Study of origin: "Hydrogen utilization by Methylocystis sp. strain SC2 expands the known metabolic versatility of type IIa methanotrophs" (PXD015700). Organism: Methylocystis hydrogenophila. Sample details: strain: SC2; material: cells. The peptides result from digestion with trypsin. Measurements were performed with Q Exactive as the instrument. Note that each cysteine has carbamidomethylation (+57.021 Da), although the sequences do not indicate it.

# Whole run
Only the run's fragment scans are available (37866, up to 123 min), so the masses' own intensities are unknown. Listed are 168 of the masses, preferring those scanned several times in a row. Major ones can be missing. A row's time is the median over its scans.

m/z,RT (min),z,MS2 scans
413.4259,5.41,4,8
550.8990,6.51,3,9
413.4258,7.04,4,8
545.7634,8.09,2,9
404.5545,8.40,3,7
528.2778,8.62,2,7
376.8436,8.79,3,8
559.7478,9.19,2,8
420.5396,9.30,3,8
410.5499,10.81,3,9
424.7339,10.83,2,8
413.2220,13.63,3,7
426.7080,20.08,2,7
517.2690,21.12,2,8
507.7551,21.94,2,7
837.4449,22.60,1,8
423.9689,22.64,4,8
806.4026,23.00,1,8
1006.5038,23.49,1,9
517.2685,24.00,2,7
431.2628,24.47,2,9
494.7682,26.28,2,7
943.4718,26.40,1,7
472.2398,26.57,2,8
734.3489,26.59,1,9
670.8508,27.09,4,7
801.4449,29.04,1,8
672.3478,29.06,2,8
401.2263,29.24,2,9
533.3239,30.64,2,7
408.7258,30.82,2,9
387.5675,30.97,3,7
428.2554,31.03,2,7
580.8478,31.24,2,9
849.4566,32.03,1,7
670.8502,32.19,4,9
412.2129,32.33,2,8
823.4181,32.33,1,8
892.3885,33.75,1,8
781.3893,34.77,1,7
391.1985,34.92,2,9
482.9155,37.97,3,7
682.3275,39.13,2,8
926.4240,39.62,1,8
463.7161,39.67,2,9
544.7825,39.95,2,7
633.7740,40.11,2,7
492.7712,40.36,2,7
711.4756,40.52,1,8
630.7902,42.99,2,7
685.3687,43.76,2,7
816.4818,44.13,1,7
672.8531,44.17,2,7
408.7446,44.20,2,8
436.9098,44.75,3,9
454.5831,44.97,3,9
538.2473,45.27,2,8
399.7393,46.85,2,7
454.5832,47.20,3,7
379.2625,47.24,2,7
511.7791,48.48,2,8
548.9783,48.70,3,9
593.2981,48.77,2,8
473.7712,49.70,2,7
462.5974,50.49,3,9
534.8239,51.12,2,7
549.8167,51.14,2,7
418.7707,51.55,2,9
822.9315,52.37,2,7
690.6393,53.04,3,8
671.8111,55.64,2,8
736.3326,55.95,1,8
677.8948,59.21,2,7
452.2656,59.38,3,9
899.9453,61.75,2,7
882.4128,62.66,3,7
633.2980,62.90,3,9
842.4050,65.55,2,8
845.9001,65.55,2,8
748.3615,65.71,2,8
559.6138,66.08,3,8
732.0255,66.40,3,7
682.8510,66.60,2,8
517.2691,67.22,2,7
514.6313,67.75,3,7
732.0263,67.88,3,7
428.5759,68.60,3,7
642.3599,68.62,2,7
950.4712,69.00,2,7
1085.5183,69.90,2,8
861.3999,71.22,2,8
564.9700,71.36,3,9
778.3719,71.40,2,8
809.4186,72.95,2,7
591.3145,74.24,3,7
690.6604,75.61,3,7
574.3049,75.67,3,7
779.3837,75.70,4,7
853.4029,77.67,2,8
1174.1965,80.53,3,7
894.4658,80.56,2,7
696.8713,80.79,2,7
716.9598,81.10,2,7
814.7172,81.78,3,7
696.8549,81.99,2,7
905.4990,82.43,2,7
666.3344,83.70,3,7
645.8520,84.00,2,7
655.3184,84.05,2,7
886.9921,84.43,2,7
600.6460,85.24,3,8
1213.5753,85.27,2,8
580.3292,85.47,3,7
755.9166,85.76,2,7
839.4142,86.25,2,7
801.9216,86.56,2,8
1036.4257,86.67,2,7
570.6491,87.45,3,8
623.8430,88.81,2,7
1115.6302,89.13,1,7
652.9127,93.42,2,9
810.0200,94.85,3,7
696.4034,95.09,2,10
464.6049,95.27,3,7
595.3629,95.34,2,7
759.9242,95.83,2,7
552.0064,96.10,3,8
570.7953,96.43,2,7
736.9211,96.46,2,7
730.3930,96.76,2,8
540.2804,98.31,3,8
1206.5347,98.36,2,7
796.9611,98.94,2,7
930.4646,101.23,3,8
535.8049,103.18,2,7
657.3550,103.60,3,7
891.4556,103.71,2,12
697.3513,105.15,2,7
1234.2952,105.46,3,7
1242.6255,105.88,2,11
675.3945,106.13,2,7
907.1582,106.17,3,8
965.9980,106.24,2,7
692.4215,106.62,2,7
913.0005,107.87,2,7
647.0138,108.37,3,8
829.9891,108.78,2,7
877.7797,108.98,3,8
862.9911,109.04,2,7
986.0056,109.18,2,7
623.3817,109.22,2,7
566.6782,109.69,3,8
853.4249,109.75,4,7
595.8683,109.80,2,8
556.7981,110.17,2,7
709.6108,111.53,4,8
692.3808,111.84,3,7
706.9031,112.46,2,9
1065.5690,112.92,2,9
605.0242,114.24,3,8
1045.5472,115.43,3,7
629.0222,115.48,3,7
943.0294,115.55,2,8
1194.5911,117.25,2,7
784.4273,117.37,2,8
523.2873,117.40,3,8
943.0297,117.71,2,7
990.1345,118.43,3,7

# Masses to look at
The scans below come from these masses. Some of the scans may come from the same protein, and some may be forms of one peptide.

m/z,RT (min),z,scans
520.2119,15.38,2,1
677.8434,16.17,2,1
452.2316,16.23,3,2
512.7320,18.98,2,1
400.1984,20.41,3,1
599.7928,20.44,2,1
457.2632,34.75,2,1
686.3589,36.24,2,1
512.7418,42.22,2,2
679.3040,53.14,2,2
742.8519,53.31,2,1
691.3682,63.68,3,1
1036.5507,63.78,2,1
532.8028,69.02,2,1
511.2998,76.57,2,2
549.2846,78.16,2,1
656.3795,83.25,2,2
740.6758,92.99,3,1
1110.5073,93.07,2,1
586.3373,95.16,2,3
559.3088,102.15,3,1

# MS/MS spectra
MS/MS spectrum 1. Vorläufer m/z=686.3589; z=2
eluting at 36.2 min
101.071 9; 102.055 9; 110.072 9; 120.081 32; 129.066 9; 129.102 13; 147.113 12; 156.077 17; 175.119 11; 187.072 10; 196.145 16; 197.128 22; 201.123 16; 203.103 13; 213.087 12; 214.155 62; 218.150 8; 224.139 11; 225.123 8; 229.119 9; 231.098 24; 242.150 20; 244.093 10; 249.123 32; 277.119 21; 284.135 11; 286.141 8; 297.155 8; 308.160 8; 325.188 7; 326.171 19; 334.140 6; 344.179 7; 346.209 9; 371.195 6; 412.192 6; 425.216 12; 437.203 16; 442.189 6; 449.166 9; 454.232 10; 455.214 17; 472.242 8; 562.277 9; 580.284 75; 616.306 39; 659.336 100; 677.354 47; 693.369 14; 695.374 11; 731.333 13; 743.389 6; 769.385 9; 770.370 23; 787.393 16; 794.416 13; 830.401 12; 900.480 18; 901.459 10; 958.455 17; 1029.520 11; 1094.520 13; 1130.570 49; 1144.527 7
Candidates:
1) QITELQPSEGAAK	99%
Marked peaks: 659.34 [y7], 214.16 [a2], 1130.57 [y11], 677.35 [precursor-H2O++], 231.10 [internal TE], 770.37 [y8-NH3], 242.15 [b2], 326.17 [b3-NH3], 900.48 [y9], 455.21 [b4-NH3], 787.39 [y8], 201.12 [y2-NH3], 129.10 [y1-H2O], 203.10 [internal TE-CO], 147.11 [y1], 213.09 [internal TE-H2O], 695.37 [b6-H2O], 1029.52 [y10], 224.14 [b2-H2O], 454.23 [b4-H2O], 187.07 [internal EG], 129.07 [internal GA], 101.07 [a1], 769.39 [y8-H2O], 346.21 [y4], 102.06 [imm E], 218.15 [y2], 472.24 [b4], 225.12 [b2-NH3], 344.18 [internal ITE], 325.19 [b3-H2O], 371.20 [internal ELQ]

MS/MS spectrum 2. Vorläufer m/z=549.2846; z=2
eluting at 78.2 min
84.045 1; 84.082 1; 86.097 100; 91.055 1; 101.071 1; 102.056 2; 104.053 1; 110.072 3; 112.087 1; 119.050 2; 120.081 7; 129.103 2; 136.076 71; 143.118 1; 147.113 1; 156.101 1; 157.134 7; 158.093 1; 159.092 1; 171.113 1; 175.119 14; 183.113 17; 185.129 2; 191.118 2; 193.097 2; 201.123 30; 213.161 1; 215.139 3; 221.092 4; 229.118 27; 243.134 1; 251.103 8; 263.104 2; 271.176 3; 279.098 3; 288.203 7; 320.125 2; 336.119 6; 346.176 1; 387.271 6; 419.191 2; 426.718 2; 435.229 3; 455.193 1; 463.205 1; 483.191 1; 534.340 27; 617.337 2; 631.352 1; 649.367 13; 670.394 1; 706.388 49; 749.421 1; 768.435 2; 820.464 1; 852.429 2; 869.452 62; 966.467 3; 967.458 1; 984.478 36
Candidates:
1) LDYGDFVLR	99%
Marked peaks: 86.10 [imm L/I], 136.08 [imm Y], 869.45 [y7], 706.39 [y6], 984.48 [y8], 201.12 [a2], 229.12 [b2], 534.34 [y4], 175.12 [y1], 649.37 [y5], 251.10 [internal DY-CO], 120.08 [imm F], 288.20 [y2], 387.27 [y3], 336.12 [internal DYG], 221.09 [internal YG], 435.23 [y7++], 271.18 [y2-NH3], 966.47 [y8-H2O], 279.10 [internal DY], 852.43 [y7-NH3], 193.10 [internal YG-CO], 263.10 [internal DF], 419.19 [internal GDFV], 426.72 [y7-NH3++], 320.13 [internal GDF], 967.46 [y8-NH3], 158.09 [y1-NH3], 483.19 [internal YGDF], 631.35 [y5-H2O], 112.09 [imm R-NH3], 213.16 [internal VL]

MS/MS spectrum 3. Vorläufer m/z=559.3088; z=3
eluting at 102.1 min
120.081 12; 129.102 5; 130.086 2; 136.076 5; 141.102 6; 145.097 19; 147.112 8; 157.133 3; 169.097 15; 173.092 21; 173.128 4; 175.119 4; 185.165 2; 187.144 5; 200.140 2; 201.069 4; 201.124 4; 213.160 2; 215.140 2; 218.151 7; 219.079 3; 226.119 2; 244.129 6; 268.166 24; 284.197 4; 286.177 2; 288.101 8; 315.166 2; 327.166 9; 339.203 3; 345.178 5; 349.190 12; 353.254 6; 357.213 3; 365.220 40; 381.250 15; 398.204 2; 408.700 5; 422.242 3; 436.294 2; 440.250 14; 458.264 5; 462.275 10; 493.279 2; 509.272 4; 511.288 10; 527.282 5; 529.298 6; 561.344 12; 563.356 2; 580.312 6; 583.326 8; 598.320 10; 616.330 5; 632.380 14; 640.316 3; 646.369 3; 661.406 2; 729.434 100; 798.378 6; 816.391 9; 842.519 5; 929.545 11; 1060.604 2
Candidates:
1) TAATIASMSLPAVIMAK	99%
Marked peaks: 729.43 [y7], 365.22 [y7++], 268.17 [internal PAV], 173.09 [b2], 145.10 [a2], 169.10 [internal PA], 381.25 [internal LPAV], 440.25 [b5-H2O], 632.38 [y6], 561.34 [y5], 349.19 [y3], 929.55 [y9], 598.32 [b7-H2O], 462.28 [y4], 511.29 [b6-H2O], 327.17 [b4-H2O], 816.39 [b9-H2O], 583.33 [internal PAVIMA], 147.11 [y1], 218.15 [y2], 141.10 [internal PA-CO], 529.30 [b6], 244.13 [b3], 345.18 [b4], 129.10 [y1-H2O], 842.52 [y8], 187.14 [internal TI-CO], 616.33 [b7], 458.26 [b5], 201.07 [internal SM-H2O], 201.12 [y2-NH3], 284.20 [internal AVI], 357.21 [internal AATI], 219.08 [internal SM], 215.14 [internal TI], 286.18 [internal ATI], 226.12 [b3-H2O], 130.09 [y1-NH3], 213.16 [internal VI], 200.14 [y2-H2O], 185.17 [internal VI-CO]

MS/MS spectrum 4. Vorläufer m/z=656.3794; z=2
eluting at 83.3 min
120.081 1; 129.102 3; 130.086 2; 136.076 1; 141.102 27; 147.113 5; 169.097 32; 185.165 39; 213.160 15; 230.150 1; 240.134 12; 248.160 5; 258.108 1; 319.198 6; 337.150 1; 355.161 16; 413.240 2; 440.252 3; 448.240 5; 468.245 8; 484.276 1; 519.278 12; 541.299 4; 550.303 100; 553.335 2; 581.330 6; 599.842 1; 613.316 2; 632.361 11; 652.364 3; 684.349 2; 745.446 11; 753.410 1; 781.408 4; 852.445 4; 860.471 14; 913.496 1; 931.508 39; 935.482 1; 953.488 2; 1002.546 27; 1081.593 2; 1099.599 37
Candidates:
1) IVPAADLLAEATK	99%
Marked peaks: 550.30 [y11++], 185.17 [a2], 931.51 [y9], 1099.60 [y11], 169.10 [internal PA], 141.10 [internal PA-CO], 1002.55 [y10], 355.16 [internal PAAD], 213.16 [b2], 860.47 [y8], 519.28 [y5], 240.13 [internal PAA], 632.36 [y6], 745.45 [y7], 468.25 [internal PAADL], 319.20 [y3], 581.33 [internal PAADLL], 448.24 [y4], 147.11 [y1], 248.16 [y2], 541.30 [y11-H2O++], 129.10 [y1-H2O], 130.09 [y1-NH3], 1081.59 [y11-H2O], 413.24 [internal ADLL], 599.84 [y12++], 230.15 [y2-H2O], 913.50 [y9-H2O], 258.11 [internal AAD]

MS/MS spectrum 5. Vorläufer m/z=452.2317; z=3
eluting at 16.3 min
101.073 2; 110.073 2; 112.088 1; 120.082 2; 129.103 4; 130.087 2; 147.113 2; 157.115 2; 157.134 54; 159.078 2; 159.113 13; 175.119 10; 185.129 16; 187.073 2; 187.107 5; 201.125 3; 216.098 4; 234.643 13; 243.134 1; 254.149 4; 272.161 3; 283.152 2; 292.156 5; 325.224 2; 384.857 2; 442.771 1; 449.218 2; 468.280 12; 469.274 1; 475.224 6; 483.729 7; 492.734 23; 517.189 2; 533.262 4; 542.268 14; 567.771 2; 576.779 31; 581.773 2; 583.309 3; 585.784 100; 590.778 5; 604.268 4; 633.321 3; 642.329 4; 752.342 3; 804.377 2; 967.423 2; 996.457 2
Candidates:
1) ALSVSQADDHRR	99%
Marked peaks: 585.78 [y10++], 157.13 [a2], 576.78 [y10-H2O++], 492.73 [y8++], 185.13 [b2], 542.27 [y9++], 159.11 [internal SV-CO], 234.64 [y3++], 468.28 [y3], 175.12 [y1], 483.73 [y8-H2O++], 292.16 [y4++], 187.11 [internal SV], 642.33 [y11++], 216.10 [internal SQ], 533.26 [y9-H2O++], 254.15 [b3-H2O], 583.31 [y4], 201.13 [internal LS], 633.32 [y11-H2O++], 752.34 [y6-NH3], 272.16 [b3], 110.07 [imm H], 187.07 [internal AD], 159.08 [internal AD-CO], 101.07 [imm Q], 449.22 [y7++], 283.15 [y4-H2O++], 112.09 [imm R-NH3]

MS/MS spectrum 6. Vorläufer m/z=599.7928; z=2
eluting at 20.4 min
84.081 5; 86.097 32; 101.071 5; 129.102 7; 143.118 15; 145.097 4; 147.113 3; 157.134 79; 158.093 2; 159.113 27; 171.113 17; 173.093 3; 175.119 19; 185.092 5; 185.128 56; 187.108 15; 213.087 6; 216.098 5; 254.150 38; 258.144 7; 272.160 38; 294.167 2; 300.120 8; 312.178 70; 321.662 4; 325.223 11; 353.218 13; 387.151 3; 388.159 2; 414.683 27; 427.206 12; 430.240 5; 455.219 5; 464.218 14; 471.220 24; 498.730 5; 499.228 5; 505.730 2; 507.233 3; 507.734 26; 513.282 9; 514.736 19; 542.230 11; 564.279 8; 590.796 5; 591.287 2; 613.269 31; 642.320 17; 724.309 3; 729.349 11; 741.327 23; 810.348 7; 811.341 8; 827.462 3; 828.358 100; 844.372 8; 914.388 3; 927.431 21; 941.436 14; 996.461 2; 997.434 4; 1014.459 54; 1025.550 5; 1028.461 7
Relative to scan 5, the neutral mass is about 156.10 Da lighter. The peaks in common include that scan's b2, b3 and y1. Moved by the same mass, divided by the ion's charge: that scan's y3 to 312.18 (y2 here), y4 to 427.21 (y3 here), y8++ to 414.68 (y7++ here), y9++ to 464.22 (y8++ here), y10++ to 507.73 (y9++ here).
Candidates:
1) ALSVSQADDHR	99%
Marked peaks: 828.36 [y7], 157.13 [a2], 312.18 [y2], 185.13 [b2], 1014.46 [y9], 254.15 [b3-H2O], 272.16 [b3], 86.10 [imm L/I], 613.27 [y5], 414.68 [y7++], 159.11 [internal SV-CO], 507.73 [y9++], 741.33 [y6], 927.43 [y8], 175.12 [y1], 187.11 [internal SV], 464.22 [y8++], 353.22 [b4-H2O], 427.21 [y3], 542.23 [y4], 564.28 [y10++], 810.35 [y7-H2O], 216.10 [internal SQ], 499.23 [y9-H2O++ isotope], 498.73 [y9-H2O++], 101.07 [imm Q], 997.43 [y9-NH3], 158.09 [y1-NH3], 294.17 [y2-H2O]

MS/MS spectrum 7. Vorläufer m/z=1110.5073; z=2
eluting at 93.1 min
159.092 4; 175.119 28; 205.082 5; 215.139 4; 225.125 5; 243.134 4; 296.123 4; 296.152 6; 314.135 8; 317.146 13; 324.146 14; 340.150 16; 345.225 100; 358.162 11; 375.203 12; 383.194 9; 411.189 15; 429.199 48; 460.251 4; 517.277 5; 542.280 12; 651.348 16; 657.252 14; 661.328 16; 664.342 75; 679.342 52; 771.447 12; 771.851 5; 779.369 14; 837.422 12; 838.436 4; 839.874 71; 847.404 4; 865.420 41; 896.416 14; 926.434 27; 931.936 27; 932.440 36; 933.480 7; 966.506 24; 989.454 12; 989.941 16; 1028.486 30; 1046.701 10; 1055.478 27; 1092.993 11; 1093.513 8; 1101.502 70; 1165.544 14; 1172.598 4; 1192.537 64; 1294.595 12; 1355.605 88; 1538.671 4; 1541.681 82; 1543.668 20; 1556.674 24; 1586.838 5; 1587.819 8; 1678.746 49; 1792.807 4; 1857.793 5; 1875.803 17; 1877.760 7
Candidates:
1) EIDAIHWYHEFDFGN[Deamidated]GLR	99%
Marked peaks: 345.23 [y3], 1355.61 [y11], 1541.68 [y12], 664.34 [y6], 839.87 [y13++], 1101.50 [precursor-H2O++], 1192.54 [y10], 679.34 [b6], 1678.75 [y13], 429.20 [b4], 865.42 [b7], 932.44 [y15++ isotope], 1028.49 [b8], 175.12 [y1], 931.94 [y15++], 926.43 [y8], 1055.48 [y9], 1556.67 [b12], 1875.80 [b15], 661.33 [b6-H2O], 340.15 [b3-H2O], 651.35 [a6], 411.19 [b4-H2O], 1165.54 [b9], 779.37 [y7], 324.15 [internal HW], 896.42 [y14++], 542.28 [b5], 837.42 [a7], 989.45 [y16++], 1294.60 [b10], 358.16 [b3], 296.15 [internal HW-CO], 517.28 [y5], 225.13 [b2-H2O], 1857.79 [b15-H2O], 847.40 [b7-H2O], 1538.67 [b12-H2O], 159.09 [imm W], 215.14 [a2], 243.13 [b2], 460.25 [y4]

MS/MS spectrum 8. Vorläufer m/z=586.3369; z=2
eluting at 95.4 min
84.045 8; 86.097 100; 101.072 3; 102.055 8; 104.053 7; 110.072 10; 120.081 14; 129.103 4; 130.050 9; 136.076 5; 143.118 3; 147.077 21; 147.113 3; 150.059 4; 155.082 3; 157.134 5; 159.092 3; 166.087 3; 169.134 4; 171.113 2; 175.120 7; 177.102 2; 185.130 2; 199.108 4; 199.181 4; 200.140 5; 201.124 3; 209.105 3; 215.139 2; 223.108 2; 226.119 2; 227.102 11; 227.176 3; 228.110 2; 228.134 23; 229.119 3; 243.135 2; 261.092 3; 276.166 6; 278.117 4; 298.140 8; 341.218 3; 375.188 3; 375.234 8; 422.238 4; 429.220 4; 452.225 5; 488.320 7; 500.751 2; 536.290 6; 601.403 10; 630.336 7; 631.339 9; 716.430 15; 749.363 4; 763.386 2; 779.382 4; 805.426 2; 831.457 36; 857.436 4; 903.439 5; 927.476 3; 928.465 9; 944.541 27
Candidates: none found

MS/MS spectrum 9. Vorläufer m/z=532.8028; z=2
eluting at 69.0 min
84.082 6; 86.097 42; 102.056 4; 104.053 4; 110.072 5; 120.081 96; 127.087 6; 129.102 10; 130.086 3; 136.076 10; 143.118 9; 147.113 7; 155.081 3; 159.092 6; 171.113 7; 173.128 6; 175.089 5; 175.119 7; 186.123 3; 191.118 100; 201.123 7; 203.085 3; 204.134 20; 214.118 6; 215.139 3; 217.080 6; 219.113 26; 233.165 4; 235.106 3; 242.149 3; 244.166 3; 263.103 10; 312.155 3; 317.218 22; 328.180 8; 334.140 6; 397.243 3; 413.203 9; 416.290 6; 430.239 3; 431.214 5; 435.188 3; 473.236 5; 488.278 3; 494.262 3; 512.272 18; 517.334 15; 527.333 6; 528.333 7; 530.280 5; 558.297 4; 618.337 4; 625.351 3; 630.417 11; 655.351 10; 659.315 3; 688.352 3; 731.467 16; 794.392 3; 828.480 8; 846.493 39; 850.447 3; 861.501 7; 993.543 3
Candidates:
1) AFDTLTVIGK	99%
Marked peaks: 191.12 [a2], 120.08 [imm F], 86.10 [imm L/I], 846.49 [y8], 219.11 [b2], 317.22 [y3], 204.13 [y2], 731.47 [y7], 517.33 [y5], 630.42 [y6], 263.10 [internal FD], 129.10 [y1-H2O], 143.12 [internal IG-CO], 828.48 [y8-H2O], 147.11 [y1], 171.11 [internal IG], 201.12 [internal TV], 334.14 [b3], 416.29 [y4], 173.13 [internal TV-CO], 217.08 [internal DT], 84.08 [imm K-NH3], 431.21 [internal DTLT], 235.11 [internal FD-CO], 215.14 [internal TL], 186.12 [y2-H2O], 435.19 [b4], 488.28 [y9-H2O++], 130.09 [y1-NH3]

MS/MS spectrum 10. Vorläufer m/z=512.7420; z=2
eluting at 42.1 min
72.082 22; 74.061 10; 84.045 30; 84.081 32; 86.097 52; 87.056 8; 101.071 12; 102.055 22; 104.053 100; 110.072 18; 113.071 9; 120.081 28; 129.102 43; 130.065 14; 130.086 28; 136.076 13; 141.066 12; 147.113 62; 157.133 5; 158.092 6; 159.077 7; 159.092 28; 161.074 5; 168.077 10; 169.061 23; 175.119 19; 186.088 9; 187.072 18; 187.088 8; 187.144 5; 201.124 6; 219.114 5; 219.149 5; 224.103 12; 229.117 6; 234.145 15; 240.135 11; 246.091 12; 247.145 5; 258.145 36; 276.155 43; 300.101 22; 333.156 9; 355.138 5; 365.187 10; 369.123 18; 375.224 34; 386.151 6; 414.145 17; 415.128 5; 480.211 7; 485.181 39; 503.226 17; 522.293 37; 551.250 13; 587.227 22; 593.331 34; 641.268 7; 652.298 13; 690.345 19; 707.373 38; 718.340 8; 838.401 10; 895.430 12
Candidates:
1) EGMNAFVEK	99%
Marked peaks: 104.05 [imm M], 147.11 [y1], 129.10 [y1-H2O], 276.16 [y2], 485.18 [b5-H2O], 707.37 [y6], 522.29 [y4], 258.15 [y2-H2O], 593.33 [y5], 375.22 [y3], 84.08 [imm K-NH3], 84.05 [imm E-H2O], 120.08 [imm F], 130.09 [y1-NH3], 169.06 [b2-H2O], 102.06 [a1], 300.10 [b3-H2O], 72.08 [imm V], 690.35 [y6-NH3], 187.07 [b2], 414.15 [b4-H2O], 246.09 [internal MN], 895.43 [y8], 333.16 [internal NAF], 186.09 [internal NA], 87.06 [imm N], 159.08 [a2], 158.09 [internal NA-CO], 201.12 [internal VE-CO], 229.12 [internal VE], 247.15 [internal FV], 415.13 [b4-NH3], 219.15 [internal FV-CO], 219.11 [internal AF]

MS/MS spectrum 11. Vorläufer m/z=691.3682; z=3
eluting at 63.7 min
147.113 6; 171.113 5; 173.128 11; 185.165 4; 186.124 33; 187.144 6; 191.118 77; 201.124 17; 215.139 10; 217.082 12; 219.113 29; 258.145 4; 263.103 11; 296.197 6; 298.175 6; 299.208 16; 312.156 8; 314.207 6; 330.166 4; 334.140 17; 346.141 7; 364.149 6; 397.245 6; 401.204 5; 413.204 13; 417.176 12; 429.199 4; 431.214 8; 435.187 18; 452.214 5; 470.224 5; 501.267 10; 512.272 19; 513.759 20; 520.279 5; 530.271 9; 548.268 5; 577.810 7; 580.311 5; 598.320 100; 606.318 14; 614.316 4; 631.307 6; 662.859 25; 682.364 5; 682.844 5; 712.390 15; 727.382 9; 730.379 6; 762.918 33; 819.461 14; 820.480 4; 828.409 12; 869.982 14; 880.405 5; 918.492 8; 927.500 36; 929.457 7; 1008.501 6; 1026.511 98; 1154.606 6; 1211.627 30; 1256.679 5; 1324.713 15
Compared with scan 9, this peptide measures about 1007.49 Da heavier. Recurring here: that scan's b2, b3, b4 and y1. Moved by the same mass: scan 9's y2 to 1211.63 (y11 here), y3 to 1324.71 (y12 here).
Candidates:
1) AFDTLTVIGKPTTEPPQEK	99%
Marked peaks: 598.32 [y5], 1026.51 [y9], 191.12 [a2], 927.50 [y17++], 762.92 [y14++], 186.12 [internal GK], 1211.63 [y11], 219.11 [b2], 662.86 [y12++], 513.76 [y9++], 435.19 [b4], 334.14 [b3], 201.12 [internal TV], 299.21 [internal IGK], 1324.71 [y12], 712.39 [y13++], 606.32 [y11++], 869.98 [y16++], 819.46 [y15++], 417.18 [b4-H2O], 828.41 [y7], 217.08 [internal DT], 173.13 [internal TV-CO], 263.10 [internal FD], 215.14 [internal TL], 501.27 [y4], 431.21 [internal DTLT], 918.49 [b9], 312.16 [internal DTL-H2O], 346.14 [internal FDT-H2O], 929.46 [y8], 577.81 [y10++], 364.15 [internal FDT], 296.20 [internal LTV-H2O], 1008.50 [y9-H2O], 730.38 [b7-H2O], 1154.61 [y10], 147.11 [y1], 631.31 [b6-H2O], 314.21 [internal LTV], 187.14 [internal TL-CO], 548.27 [b5], 520.28 [a5], 452.21 [internal EPPQ], 580.31 [y5-H2O], 171.11 [internal IG], 429.20 [internal PTTE], 330.17 [internal DTL], 258.15 [y2-H2O]

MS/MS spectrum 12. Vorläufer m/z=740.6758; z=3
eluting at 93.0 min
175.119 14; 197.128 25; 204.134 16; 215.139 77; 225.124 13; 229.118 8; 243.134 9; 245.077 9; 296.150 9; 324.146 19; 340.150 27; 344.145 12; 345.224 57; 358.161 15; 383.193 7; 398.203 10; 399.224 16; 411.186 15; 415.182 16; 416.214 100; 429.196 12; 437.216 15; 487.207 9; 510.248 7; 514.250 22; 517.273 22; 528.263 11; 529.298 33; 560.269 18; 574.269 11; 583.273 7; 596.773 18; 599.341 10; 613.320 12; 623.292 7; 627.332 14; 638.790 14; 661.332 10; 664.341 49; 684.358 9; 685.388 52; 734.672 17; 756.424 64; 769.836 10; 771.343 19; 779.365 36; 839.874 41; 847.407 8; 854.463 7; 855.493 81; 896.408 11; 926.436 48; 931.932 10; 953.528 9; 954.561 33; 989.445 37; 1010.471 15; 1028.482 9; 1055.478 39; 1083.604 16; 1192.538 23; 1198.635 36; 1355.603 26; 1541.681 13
Same neutral mass as scan 7, in a different charge state and at about the same time. Recurring here: scan 7's y9, y10, y11, y12, y13++, y14++, y15++ and y16++.
Candidates:
1) EIDAIHWYHEFDFGN[Deamidated]GLR	98%
Marked peaks: 215.14 [a2], 345.22 [y3], 664.34 [y6], 926.44 [y8], 839.87 [y13++], 1055.48 [y9], 989.45 [y16++], 779.37 [y7], 340.15 [b3-H2O], 1355.60 [y11], 1192.54 [y10], 517.27 [y5], 324.15 [internal HW], 771.34 [y12++], 596.77 [y10++], 734.67 [precursor-H2O+++], 437.22 [internal DAIH], 1010.47 [b8-H2O], 411.19 [b4-H2O], 358.16 [b3], 175.12 [y1], 638.79 [b10-H2O++], 1541.68 [y12], 225.12 [b2-H2O], 429.20 [b4], 896.41 [y14++], 574.27 [b9-H2O++], 661.33 [b6-H2O], 931.93 [y15++], 769.84 [b12-H2O++], 243.13 [b2], 487.21 [internal HWY], 296.15 [internal HW-CO], 1028.48 [b8], 229.12 [internal ID], 847.41 [b7-H2O], 583.27 [b9++]

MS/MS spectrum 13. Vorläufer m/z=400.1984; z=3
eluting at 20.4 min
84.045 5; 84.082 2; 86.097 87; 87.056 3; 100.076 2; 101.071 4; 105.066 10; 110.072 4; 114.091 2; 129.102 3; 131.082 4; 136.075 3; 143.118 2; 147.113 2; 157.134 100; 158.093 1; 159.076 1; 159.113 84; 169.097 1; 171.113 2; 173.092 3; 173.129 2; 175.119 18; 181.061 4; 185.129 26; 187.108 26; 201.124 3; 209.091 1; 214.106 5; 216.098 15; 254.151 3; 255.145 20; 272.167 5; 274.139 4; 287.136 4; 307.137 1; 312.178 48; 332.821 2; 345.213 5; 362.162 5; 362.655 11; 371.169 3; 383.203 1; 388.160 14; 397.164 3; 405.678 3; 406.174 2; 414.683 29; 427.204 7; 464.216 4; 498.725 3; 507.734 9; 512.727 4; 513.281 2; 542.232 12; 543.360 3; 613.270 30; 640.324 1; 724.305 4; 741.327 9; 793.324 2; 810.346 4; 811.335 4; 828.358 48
The same neutral mass as scan 6, in a different charge state and at about the same time. Recurring here: that scan's y3, y4, y5, y6, y7, y7++, y8++ and y9++.
Candidates:
1) ALSVSQADDHR	99%
Marked peaks: 157.13 [a2], 86.10 [imm L/I], 159.11 [internal SV-CO], 312.18 [y2], 828.36 [y7], 613.27 [y5], 414.68 [y7++], 185.13 [b2], 187.11 [internal SV], 175.12 [y1], 216.10 [internal SQ], 542.23 [y4], 362.66 [y6-NH3++], 507.73 [y9++], 741.33 [y6], 427.20 [y3], 214.11 [y3++], 84.05 [imm Q-NH3], 362.16 [y6-H2O++], 274.14 [internal SVS], 464.22 [y8++], 110.07 [imm H], 811.34 [y7-NH3], 101.07 [imm Q], 287.14 [internal SQA], 810.35 [y7-H2O], 724.31 [y6-NH3], 254.15 [b3-H2O], 371.17 [y6++], 201.12 [internal LS], 405.68 [y7-H2O++], 498.73 [y9-H2O++], 173.13 [internal LS-CO], 406.17 [y7-NH3++], 640.32 [b7-NH3], 307.14 [y5++], 169.10 [internal SV-H2O], 158.09 [y1-NH3]

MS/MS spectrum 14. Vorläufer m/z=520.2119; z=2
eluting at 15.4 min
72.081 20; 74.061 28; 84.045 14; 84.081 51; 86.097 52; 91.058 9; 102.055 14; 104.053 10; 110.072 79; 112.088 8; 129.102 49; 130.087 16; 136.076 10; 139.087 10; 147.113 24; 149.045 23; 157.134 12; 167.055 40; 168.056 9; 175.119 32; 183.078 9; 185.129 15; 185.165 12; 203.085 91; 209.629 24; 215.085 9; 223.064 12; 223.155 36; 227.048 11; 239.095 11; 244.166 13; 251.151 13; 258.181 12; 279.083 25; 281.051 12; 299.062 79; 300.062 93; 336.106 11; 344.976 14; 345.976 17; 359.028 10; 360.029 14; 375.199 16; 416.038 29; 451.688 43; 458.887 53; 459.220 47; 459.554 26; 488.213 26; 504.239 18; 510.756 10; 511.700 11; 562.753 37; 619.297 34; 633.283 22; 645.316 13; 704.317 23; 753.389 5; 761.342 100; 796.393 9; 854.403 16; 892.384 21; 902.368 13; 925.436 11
Candidates:
1) M[Oxidation]MGAEEAER	90%
2) MM[Oxidation]GAEEAER	5%
Marked peaks (top candidate): 761.34 [y7], 175.12 [y1], 488.21 [precursor-CH4SO++], 279.08 [b2], 704.32 [y6], 633.28 [y5], 892.38 [y8], 504.24 [y4], 375.20 [y3], 102.06 [imm E], 84.05 [imm E-H2O], 336.11 [b3], 511.70 [precursor-NH3++], 104.05 [imm M], 215.09 [b2-CH4SO], 112.09 [imm R-NH3]

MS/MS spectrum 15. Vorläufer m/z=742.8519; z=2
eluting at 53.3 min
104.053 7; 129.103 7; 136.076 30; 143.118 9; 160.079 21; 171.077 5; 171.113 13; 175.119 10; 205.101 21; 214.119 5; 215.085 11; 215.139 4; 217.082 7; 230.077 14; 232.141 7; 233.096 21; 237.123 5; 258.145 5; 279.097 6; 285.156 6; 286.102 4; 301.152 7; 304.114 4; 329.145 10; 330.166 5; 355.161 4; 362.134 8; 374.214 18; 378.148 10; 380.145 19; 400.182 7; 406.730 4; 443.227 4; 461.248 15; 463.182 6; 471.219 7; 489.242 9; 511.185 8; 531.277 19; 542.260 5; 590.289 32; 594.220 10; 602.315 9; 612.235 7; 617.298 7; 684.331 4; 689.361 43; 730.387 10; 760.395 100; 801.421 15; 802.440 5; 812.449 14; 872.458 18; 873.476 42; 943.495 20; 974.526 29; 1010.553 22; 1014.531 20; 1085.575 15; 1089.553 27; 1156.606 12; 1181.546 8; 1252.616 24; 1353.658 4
Candidates:
1) MTYDTIAVETQGR	99%
Marked peaks: 760.40 [y7], 689.36 [y6], 873.48 [y8], 590.29 [y5], 136.08 [imm Y], 974.53 [y9], 1089.55 [y10], 1252.62 [y11], 205.10 [a2], 233.10 [b2], 380.15 [internal TYD], 461.25 [y4], 171.11 [internal AV], 215.09 [b2-H2O], 175.12 [y1], 378.15 [b3-H2O], 594.22 [b5-H2O], 143.12 [internal AV-CO], 362.13 [internal TYD-H2O], 511.19 [b4], 104.05 [imm M], 612.24 [b5], 217.08 [internal DT], 232.14 [y2], 279.10 [internal YD], 330.17 [internal DTI], 215.14 [internal TI], 1353.66 [y12]

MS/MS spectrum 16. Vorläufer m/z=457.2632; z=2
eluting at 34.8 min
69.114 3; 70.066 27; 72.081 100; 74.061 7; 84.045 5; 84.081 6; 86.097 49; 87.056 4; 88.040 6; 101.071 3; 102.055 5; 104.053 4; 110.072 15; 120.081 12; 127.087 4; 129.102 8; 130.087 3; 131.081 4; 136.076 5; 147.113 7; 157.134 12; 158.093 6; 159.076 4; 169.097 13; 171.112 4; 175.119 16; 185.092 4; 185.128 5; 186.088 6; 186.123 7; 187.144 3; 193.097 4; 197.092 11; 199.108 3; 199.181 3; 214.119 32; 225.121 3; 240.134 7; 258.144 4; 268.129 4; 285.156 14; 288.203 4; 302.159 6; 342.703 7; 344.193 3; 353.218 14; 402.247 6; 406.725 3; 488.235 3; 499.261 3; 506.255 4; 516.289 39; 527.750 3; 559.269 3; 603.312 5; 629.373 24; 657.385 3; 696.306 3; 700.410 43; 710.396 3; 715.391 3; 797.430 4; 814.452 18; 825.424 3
Candidates:
1) VNALNNIR	99%
Marked peaks: 72.08 [imm V], 86.10 [imm L/I], 700.41 [y6], 516.29 [y4], 214.12 [b2], 629.37 [y5], 814.45 [y7], 175.12 [y1], 285.16 [b3], 157.13 [internal AL-CO], 197.09 [b2-NH3], 186.12 [a2], 402.25 [y3], 158.09 [y1-NH3], 186.09 [internal NA], 185.13 [internal AL], 288.20 [y2], 797.43 [y7-NH3], 268.13 [b3-NH3], 87.06 [imm N], 499.26 [y4-NH3]

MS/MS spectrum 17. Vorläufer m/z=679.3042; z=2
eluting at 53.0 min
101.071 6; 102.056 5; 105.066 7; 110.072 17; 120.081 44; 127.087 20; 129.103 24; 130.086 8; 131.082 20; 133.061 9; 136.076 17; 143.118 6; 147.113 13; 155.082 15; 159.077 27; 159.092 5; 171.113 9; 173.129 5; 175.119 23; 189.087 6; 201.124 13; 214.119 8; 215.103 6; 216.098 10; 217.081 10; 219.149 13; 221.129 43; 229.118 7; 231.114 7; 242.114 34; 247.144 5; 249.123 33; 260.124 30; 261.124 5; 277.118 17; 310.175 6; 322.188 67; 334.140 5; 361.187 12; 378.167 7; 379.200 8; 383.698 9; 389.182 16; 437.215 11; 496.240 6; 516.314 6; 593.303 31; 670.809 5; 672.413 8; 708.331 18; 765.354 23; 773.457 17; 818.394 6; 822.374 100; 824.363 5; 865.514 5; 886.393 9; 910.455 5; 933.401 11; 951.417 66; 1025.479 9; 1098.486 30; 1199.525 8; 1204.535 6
Candidates:
1) SATFEGGDGAE[Methyl]FR	85%
2) another sequence or form	15%
Marked peaks: 822.37 [y8], 322.19 [y2], 951.42 [y9], 120.08 [imm F], 221.13 [internal TF-CO], 242.11 [b3-H2O], 249.12 [internal TF], 593.30 [y5], 260.12 [b3], 1098.49 [y10], 159.08 [b2], 765.35 [y7], 175.12 [y1], 131.08 [a2], 708.33 [y6], 277.12 [internal FE], 389.18 [b4-H2O], 933.40 [y9-H2O], 1199.53 [y11], 231.11 [internal TF-H2O], 378.17 [internal TFE], 215.10 [internal AE[Methyl]], 102.06 [imm E], 334.14 [internal FEG]

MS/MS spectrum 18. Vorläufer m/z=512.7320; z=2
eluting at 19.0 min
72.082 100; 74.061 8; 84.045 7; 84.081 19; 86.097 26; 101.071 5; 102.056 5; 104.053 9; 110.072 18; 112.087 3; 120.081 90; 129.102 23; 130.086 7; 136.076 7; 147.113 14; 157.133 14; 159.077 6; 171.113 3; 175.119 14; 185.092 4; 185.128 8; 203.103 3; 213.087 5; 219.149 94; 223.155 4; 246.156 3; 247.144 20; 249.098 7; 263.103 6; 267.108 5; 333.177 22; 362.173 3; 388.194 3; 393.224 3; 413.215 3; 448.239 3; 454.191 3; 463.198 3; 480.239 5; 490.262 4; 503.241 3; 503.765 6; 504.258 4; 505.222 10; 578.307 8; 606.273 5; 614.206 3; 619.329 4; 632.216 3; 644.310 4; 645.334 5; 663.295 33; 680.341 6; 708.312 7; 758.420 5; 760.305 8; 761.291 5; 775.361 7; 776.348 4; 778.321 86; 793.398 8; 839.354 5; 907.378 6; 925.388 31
Candidates:
1) VFDGTGDGEK	99%
Marked peaks: 72.08 [imm V], 219.15 [a2], 120.08 [imm F], 778.32 [y8], 663.30 [y7], 925.39 [y9], 129.10 [y1-H2O], 333.18 [y3], 247.14 [b2], 84.08 [imm K-NH3], 147.11 [y1], 505.22 [y5], 760.31 [y8-H2O], 74.06 [imm T], 84.05 [imm E-H2O], 130.09 [y1-NH3], 907.38 [y9-H2O], 159.08 [internal GT], 263.10 [internal FD], 606.27 [y6], 102.06 [imm E], 761.29 [y8-NH3], 362.17 [b3], 463.20 [y9++], 454.19 [y9-H2O++]

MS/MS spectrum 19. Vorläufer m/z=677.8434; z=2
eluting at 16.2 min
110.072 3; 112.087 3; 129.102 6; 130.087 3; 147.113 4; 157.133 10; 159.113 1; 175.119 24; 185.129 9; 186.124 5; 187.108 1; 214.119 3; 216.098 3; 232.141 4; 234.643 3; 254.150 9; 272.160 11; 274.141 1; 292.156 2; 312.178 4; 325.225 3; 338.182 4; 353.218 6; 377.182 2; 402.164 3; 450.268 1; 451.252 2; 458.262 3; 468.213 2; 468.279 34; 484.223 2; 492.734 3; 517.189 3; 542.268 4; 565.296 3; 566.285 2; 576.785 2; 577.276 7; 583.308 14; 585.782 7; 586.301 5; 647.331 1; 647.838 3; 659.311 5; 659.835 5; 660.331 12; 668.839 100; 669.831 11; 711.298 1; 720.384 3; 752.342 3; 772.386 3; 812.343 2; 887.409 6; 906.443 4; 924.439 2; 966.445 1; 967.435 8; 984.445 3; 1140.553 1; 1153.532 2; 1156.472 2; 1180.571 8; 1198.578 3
The same neutral mass as scan 5, at another charge and at about the same time. The peaks in common include that scan's b2, b3, y1, y3, y4, y8++, y9++ and y10++.
Candidates:
1) ALSVSQADDHRR	99%
Marked peaks: 668.84 [precursor-H2O++], 468.28 [y3], 175.12 [y1], 583.31 [y4], 272.16 [b3], 157.13 [a2], 185.13 [b2], 254.15 [b3-H2O], 967.44 [y8-NH3], 1180.57 [b11], 585.78 [y10++], 577.28 [y10-NH3++], 353.22 [b4-H2O], 887.41 [b9], 542.27 [y9++], 772.39 [b8], 216.10 [internal SQ], 492.73 [y8++], 752.34 [y6-NH3], 458.26 [b5], 112.09 [imm R-NH3], 402.16 [internal SQAD], 110.07 [imm H], 565.30 [y4-H2O], 451.25 [y3-NH3], 484.22 [y8-NH3++], 1153.53 [y10-NH3], 566.29 [y4-NH3], 966.45 [y8-H2O], 187.11 [internal SV], 450.27 [y3-H2O], 274.14 [internal SVS], 159.11 [internal SV-CO]

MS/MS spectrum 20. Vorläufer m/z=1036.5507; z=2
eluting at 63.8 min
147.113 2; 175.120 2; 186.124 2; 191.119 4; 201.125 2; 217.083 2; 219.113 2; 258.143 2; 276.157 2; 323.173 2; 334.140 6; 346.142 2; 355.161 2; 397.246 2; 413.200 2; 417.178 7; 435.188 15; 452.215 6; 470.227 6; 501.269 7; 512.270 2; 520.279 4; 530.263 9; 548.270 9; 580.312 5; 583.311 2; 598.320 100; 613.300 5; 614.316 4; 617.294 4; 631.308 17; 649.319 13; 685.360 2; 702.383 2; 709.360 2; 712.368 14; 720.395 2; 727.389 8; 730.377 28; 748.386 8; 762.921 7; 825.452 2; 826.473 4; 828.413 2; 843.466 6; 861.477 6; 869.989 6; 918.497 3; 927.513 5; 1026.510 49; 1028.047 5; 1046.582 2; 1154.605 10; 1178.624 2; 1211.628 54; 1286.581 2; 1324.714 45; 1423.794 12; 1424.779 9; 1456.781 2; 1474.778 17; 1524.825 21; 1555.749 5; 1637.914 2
The same neutral mass as scan 11, at another charge and at about the same time. The peaks in common include scan 11's y5, y7, y9, y10, y11, y12, y14++ and y16++.
Candidates:
1) AFDTLTVIGKPTTEPPQEK	99%
Marked peaks: 598.32 [y5], 1211.63 [y11], 1026.51 [y9], 1324.71 [y12], 730.38 [b7-H2O], 1524.83 [y14], 1474.78 [b14], 631.31 [b6-H2O], 435.19 [b4], 649.32 [b6], 1423.79 [y13], 1154.61 [y10], 548.27 [b5], 530.26 [b5-H2O], 748.39 [b7], 762.92 [y14++], 501.27 [y4], 417.18 [b4-H2O], 452.22 [internal EPPQ], 334.14 [b3], 869.99 [y16++], 843.47 [b8-H2O], 861.48 [b8], 580.31 [y5-H2O], 1028.05 [precursor-NH3++], 520.28 [a5], 191.12 [a2], 918.50 [b9], 709.36 [y6-H2O], 186.12 [internal GK], 219.11 [b2], 828.41 [y7], 355.16 [internal PQE], 147.11 [y1], 217.08 [internal DT], 1456.78 [b14-H2O], 276.16 [y2], 258.14 [y2-H2O], 323.17 [internal PPQ], 1046.58 [b10], 720.40 [a7], 201.13 [internal TV], 1637.91 [y15]

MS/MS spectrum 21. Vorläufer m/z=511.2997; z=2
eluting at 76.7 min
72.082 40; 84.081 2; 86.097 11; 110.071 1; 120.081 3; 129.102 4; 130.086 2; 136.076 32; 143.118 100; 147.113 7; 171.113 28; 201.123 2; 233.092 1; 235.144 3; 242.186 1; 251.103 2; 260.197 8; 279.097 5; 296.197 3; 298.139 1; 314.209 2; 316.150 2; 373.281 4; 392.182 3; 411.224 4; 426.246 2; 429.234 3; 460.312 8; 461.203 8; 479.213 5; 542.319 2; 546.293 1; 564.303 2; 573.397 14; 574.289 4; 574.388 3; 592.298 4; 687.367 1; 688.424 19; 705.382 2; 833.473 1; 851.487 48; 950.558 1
Candidates:
1) AVYDLSLLK	99%
Marked peaks: 143.12 [a2], 851.49 [y7], 72.08 [imm V], 136.08 [imm Y], 171.11 [b2], 688.42 [y6], 573.40 [y5], 86.10 [imm L/I], 260.20 [y2], 460.31 [y4], 147.11 [y1], 479.21 [internal YDLS], 279.10 [internal YD], 373.28 [y3], 129.10 [y1-H2O], 429.23 [internal DLSL], 392.18 [internal YDL], 296.20 [internal LSL-H2O], 201.12 [internal LS], 251.10 [internal YD-CO], 130.09 [y1-NH3], 314.21 [internal LSL], 316.15 [internal DLS], 426.25 [y7++], 84.08 [imm K-NH3], 298.14 [internal DLS-H2O], 833.47 [y7-H2O], 242.19 [y2-H2O], 950.56 [y8]

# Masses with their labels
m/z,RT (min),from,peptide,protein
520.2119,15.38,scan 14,M[Oxidation]MGAEEAER (site uncertain),Enoyl-CoA hydratase (A0ABX6EEA7)
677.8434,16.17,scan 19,ALSVSQADDHRR,DUF1698 domain-containing protein (A0A3G8M478)
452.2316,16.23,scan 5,ALSVSQADDHRR,DUF1698 domain-containing protein (A0A3G8M478)
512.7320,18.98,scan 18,VFDGTGDGEK,DUF1849 family protein (A0A3G8M5W7)
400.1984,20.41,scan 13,ALSVSQADDHR,DUF1698 domain-containing protein (A0A3G8M478)
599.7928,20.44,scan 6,ALSVSQADDHR,DUF1698 domain-containing protein (A0A3G8M478)
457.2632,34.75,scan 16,VNALNNIR,DUF1849 family protein (A0A3G8M5W7)
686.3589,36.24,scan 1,QITELQPSEGAAK,DUF1849 family protein (A0A3G8M5W7)
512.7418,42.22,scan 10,EGMNAFVEK,Enoyl-CoA hydratase (A0ABX6EEA7)
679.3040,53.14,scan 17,SATFEGGDGAE[Methyl]FR,DUF1849 family protein (A0A3G8M5W7)
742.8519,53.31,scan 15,MTYDTIAVETQGR,Enoyl-CoA hydratase (A0ABX6EEA7)
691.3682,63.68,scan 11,AFDTLTVIGKPTTEPPQEK,DUF1849 family protein (A0A3G8M5W7)
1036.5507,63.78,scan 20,AFDTLTVIGKPTTEPPQEK,DUF1849 family protein (A0A3G8M5W7)
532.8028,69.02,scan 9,AFDTLTVIGK,DUF1849 family protein (A0A3G8M5W7)
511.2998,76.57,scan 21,AVYDLSLLK,DUF1849 family protein (A0A3G8M5W7)
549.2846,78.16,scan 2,LDYGDFVLR,DUF1849 family protein (A0A3G8M5W7)
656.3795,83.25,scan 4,IVPAADLLAEATK,Enoyl-CoA hydratase (A0ABX6EEA7)
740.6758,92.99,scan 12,EIDAIHWYHEFDFGN[Deamidated]GLR,DUF1698 domain-containing protein (A0A3G8M478)
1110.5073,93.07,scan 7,EIDAIHWYHEFDFGN[Deamidated]GLR,DUF1698 domain-containing protein (A0A3G8M478)
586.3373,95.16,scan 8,unassigned,-
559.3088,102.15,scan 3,TAATIASMSLPAVIMAK,Enoyl-CoA hydratase (A0ABX6EEA7)

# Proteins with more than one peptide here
- Scans 1, 2, 9, 11, 16, 17, 18, 20 and 21: 8 peptides of DUF1849 family protein (EHO51_11970, A0A3G8M5W7, Methylocystis rosea). These scans cover residues 33-41, 73-85, 91-103, 173-201, 205-212 and 249-257 of its 273 residues.
- Scans 3, 4, 10, 14 and 15: 5 peptides of Enoyl-CoA hydratase (F7D13_01605, A0ABX6EEA7, Methylocystis rosea). These scans cover residues 1-13, 164-172, 179-208 and 241-249 of its 257 residues.
- Scans 5, 6, 7, 12, 13 and 19: 3 peptides of DUF1698 domain-containing protein (EHO51_02735, A0A3G8M478, Methylocystis rosea). These scans cover residues 15-44 of its 279 residues.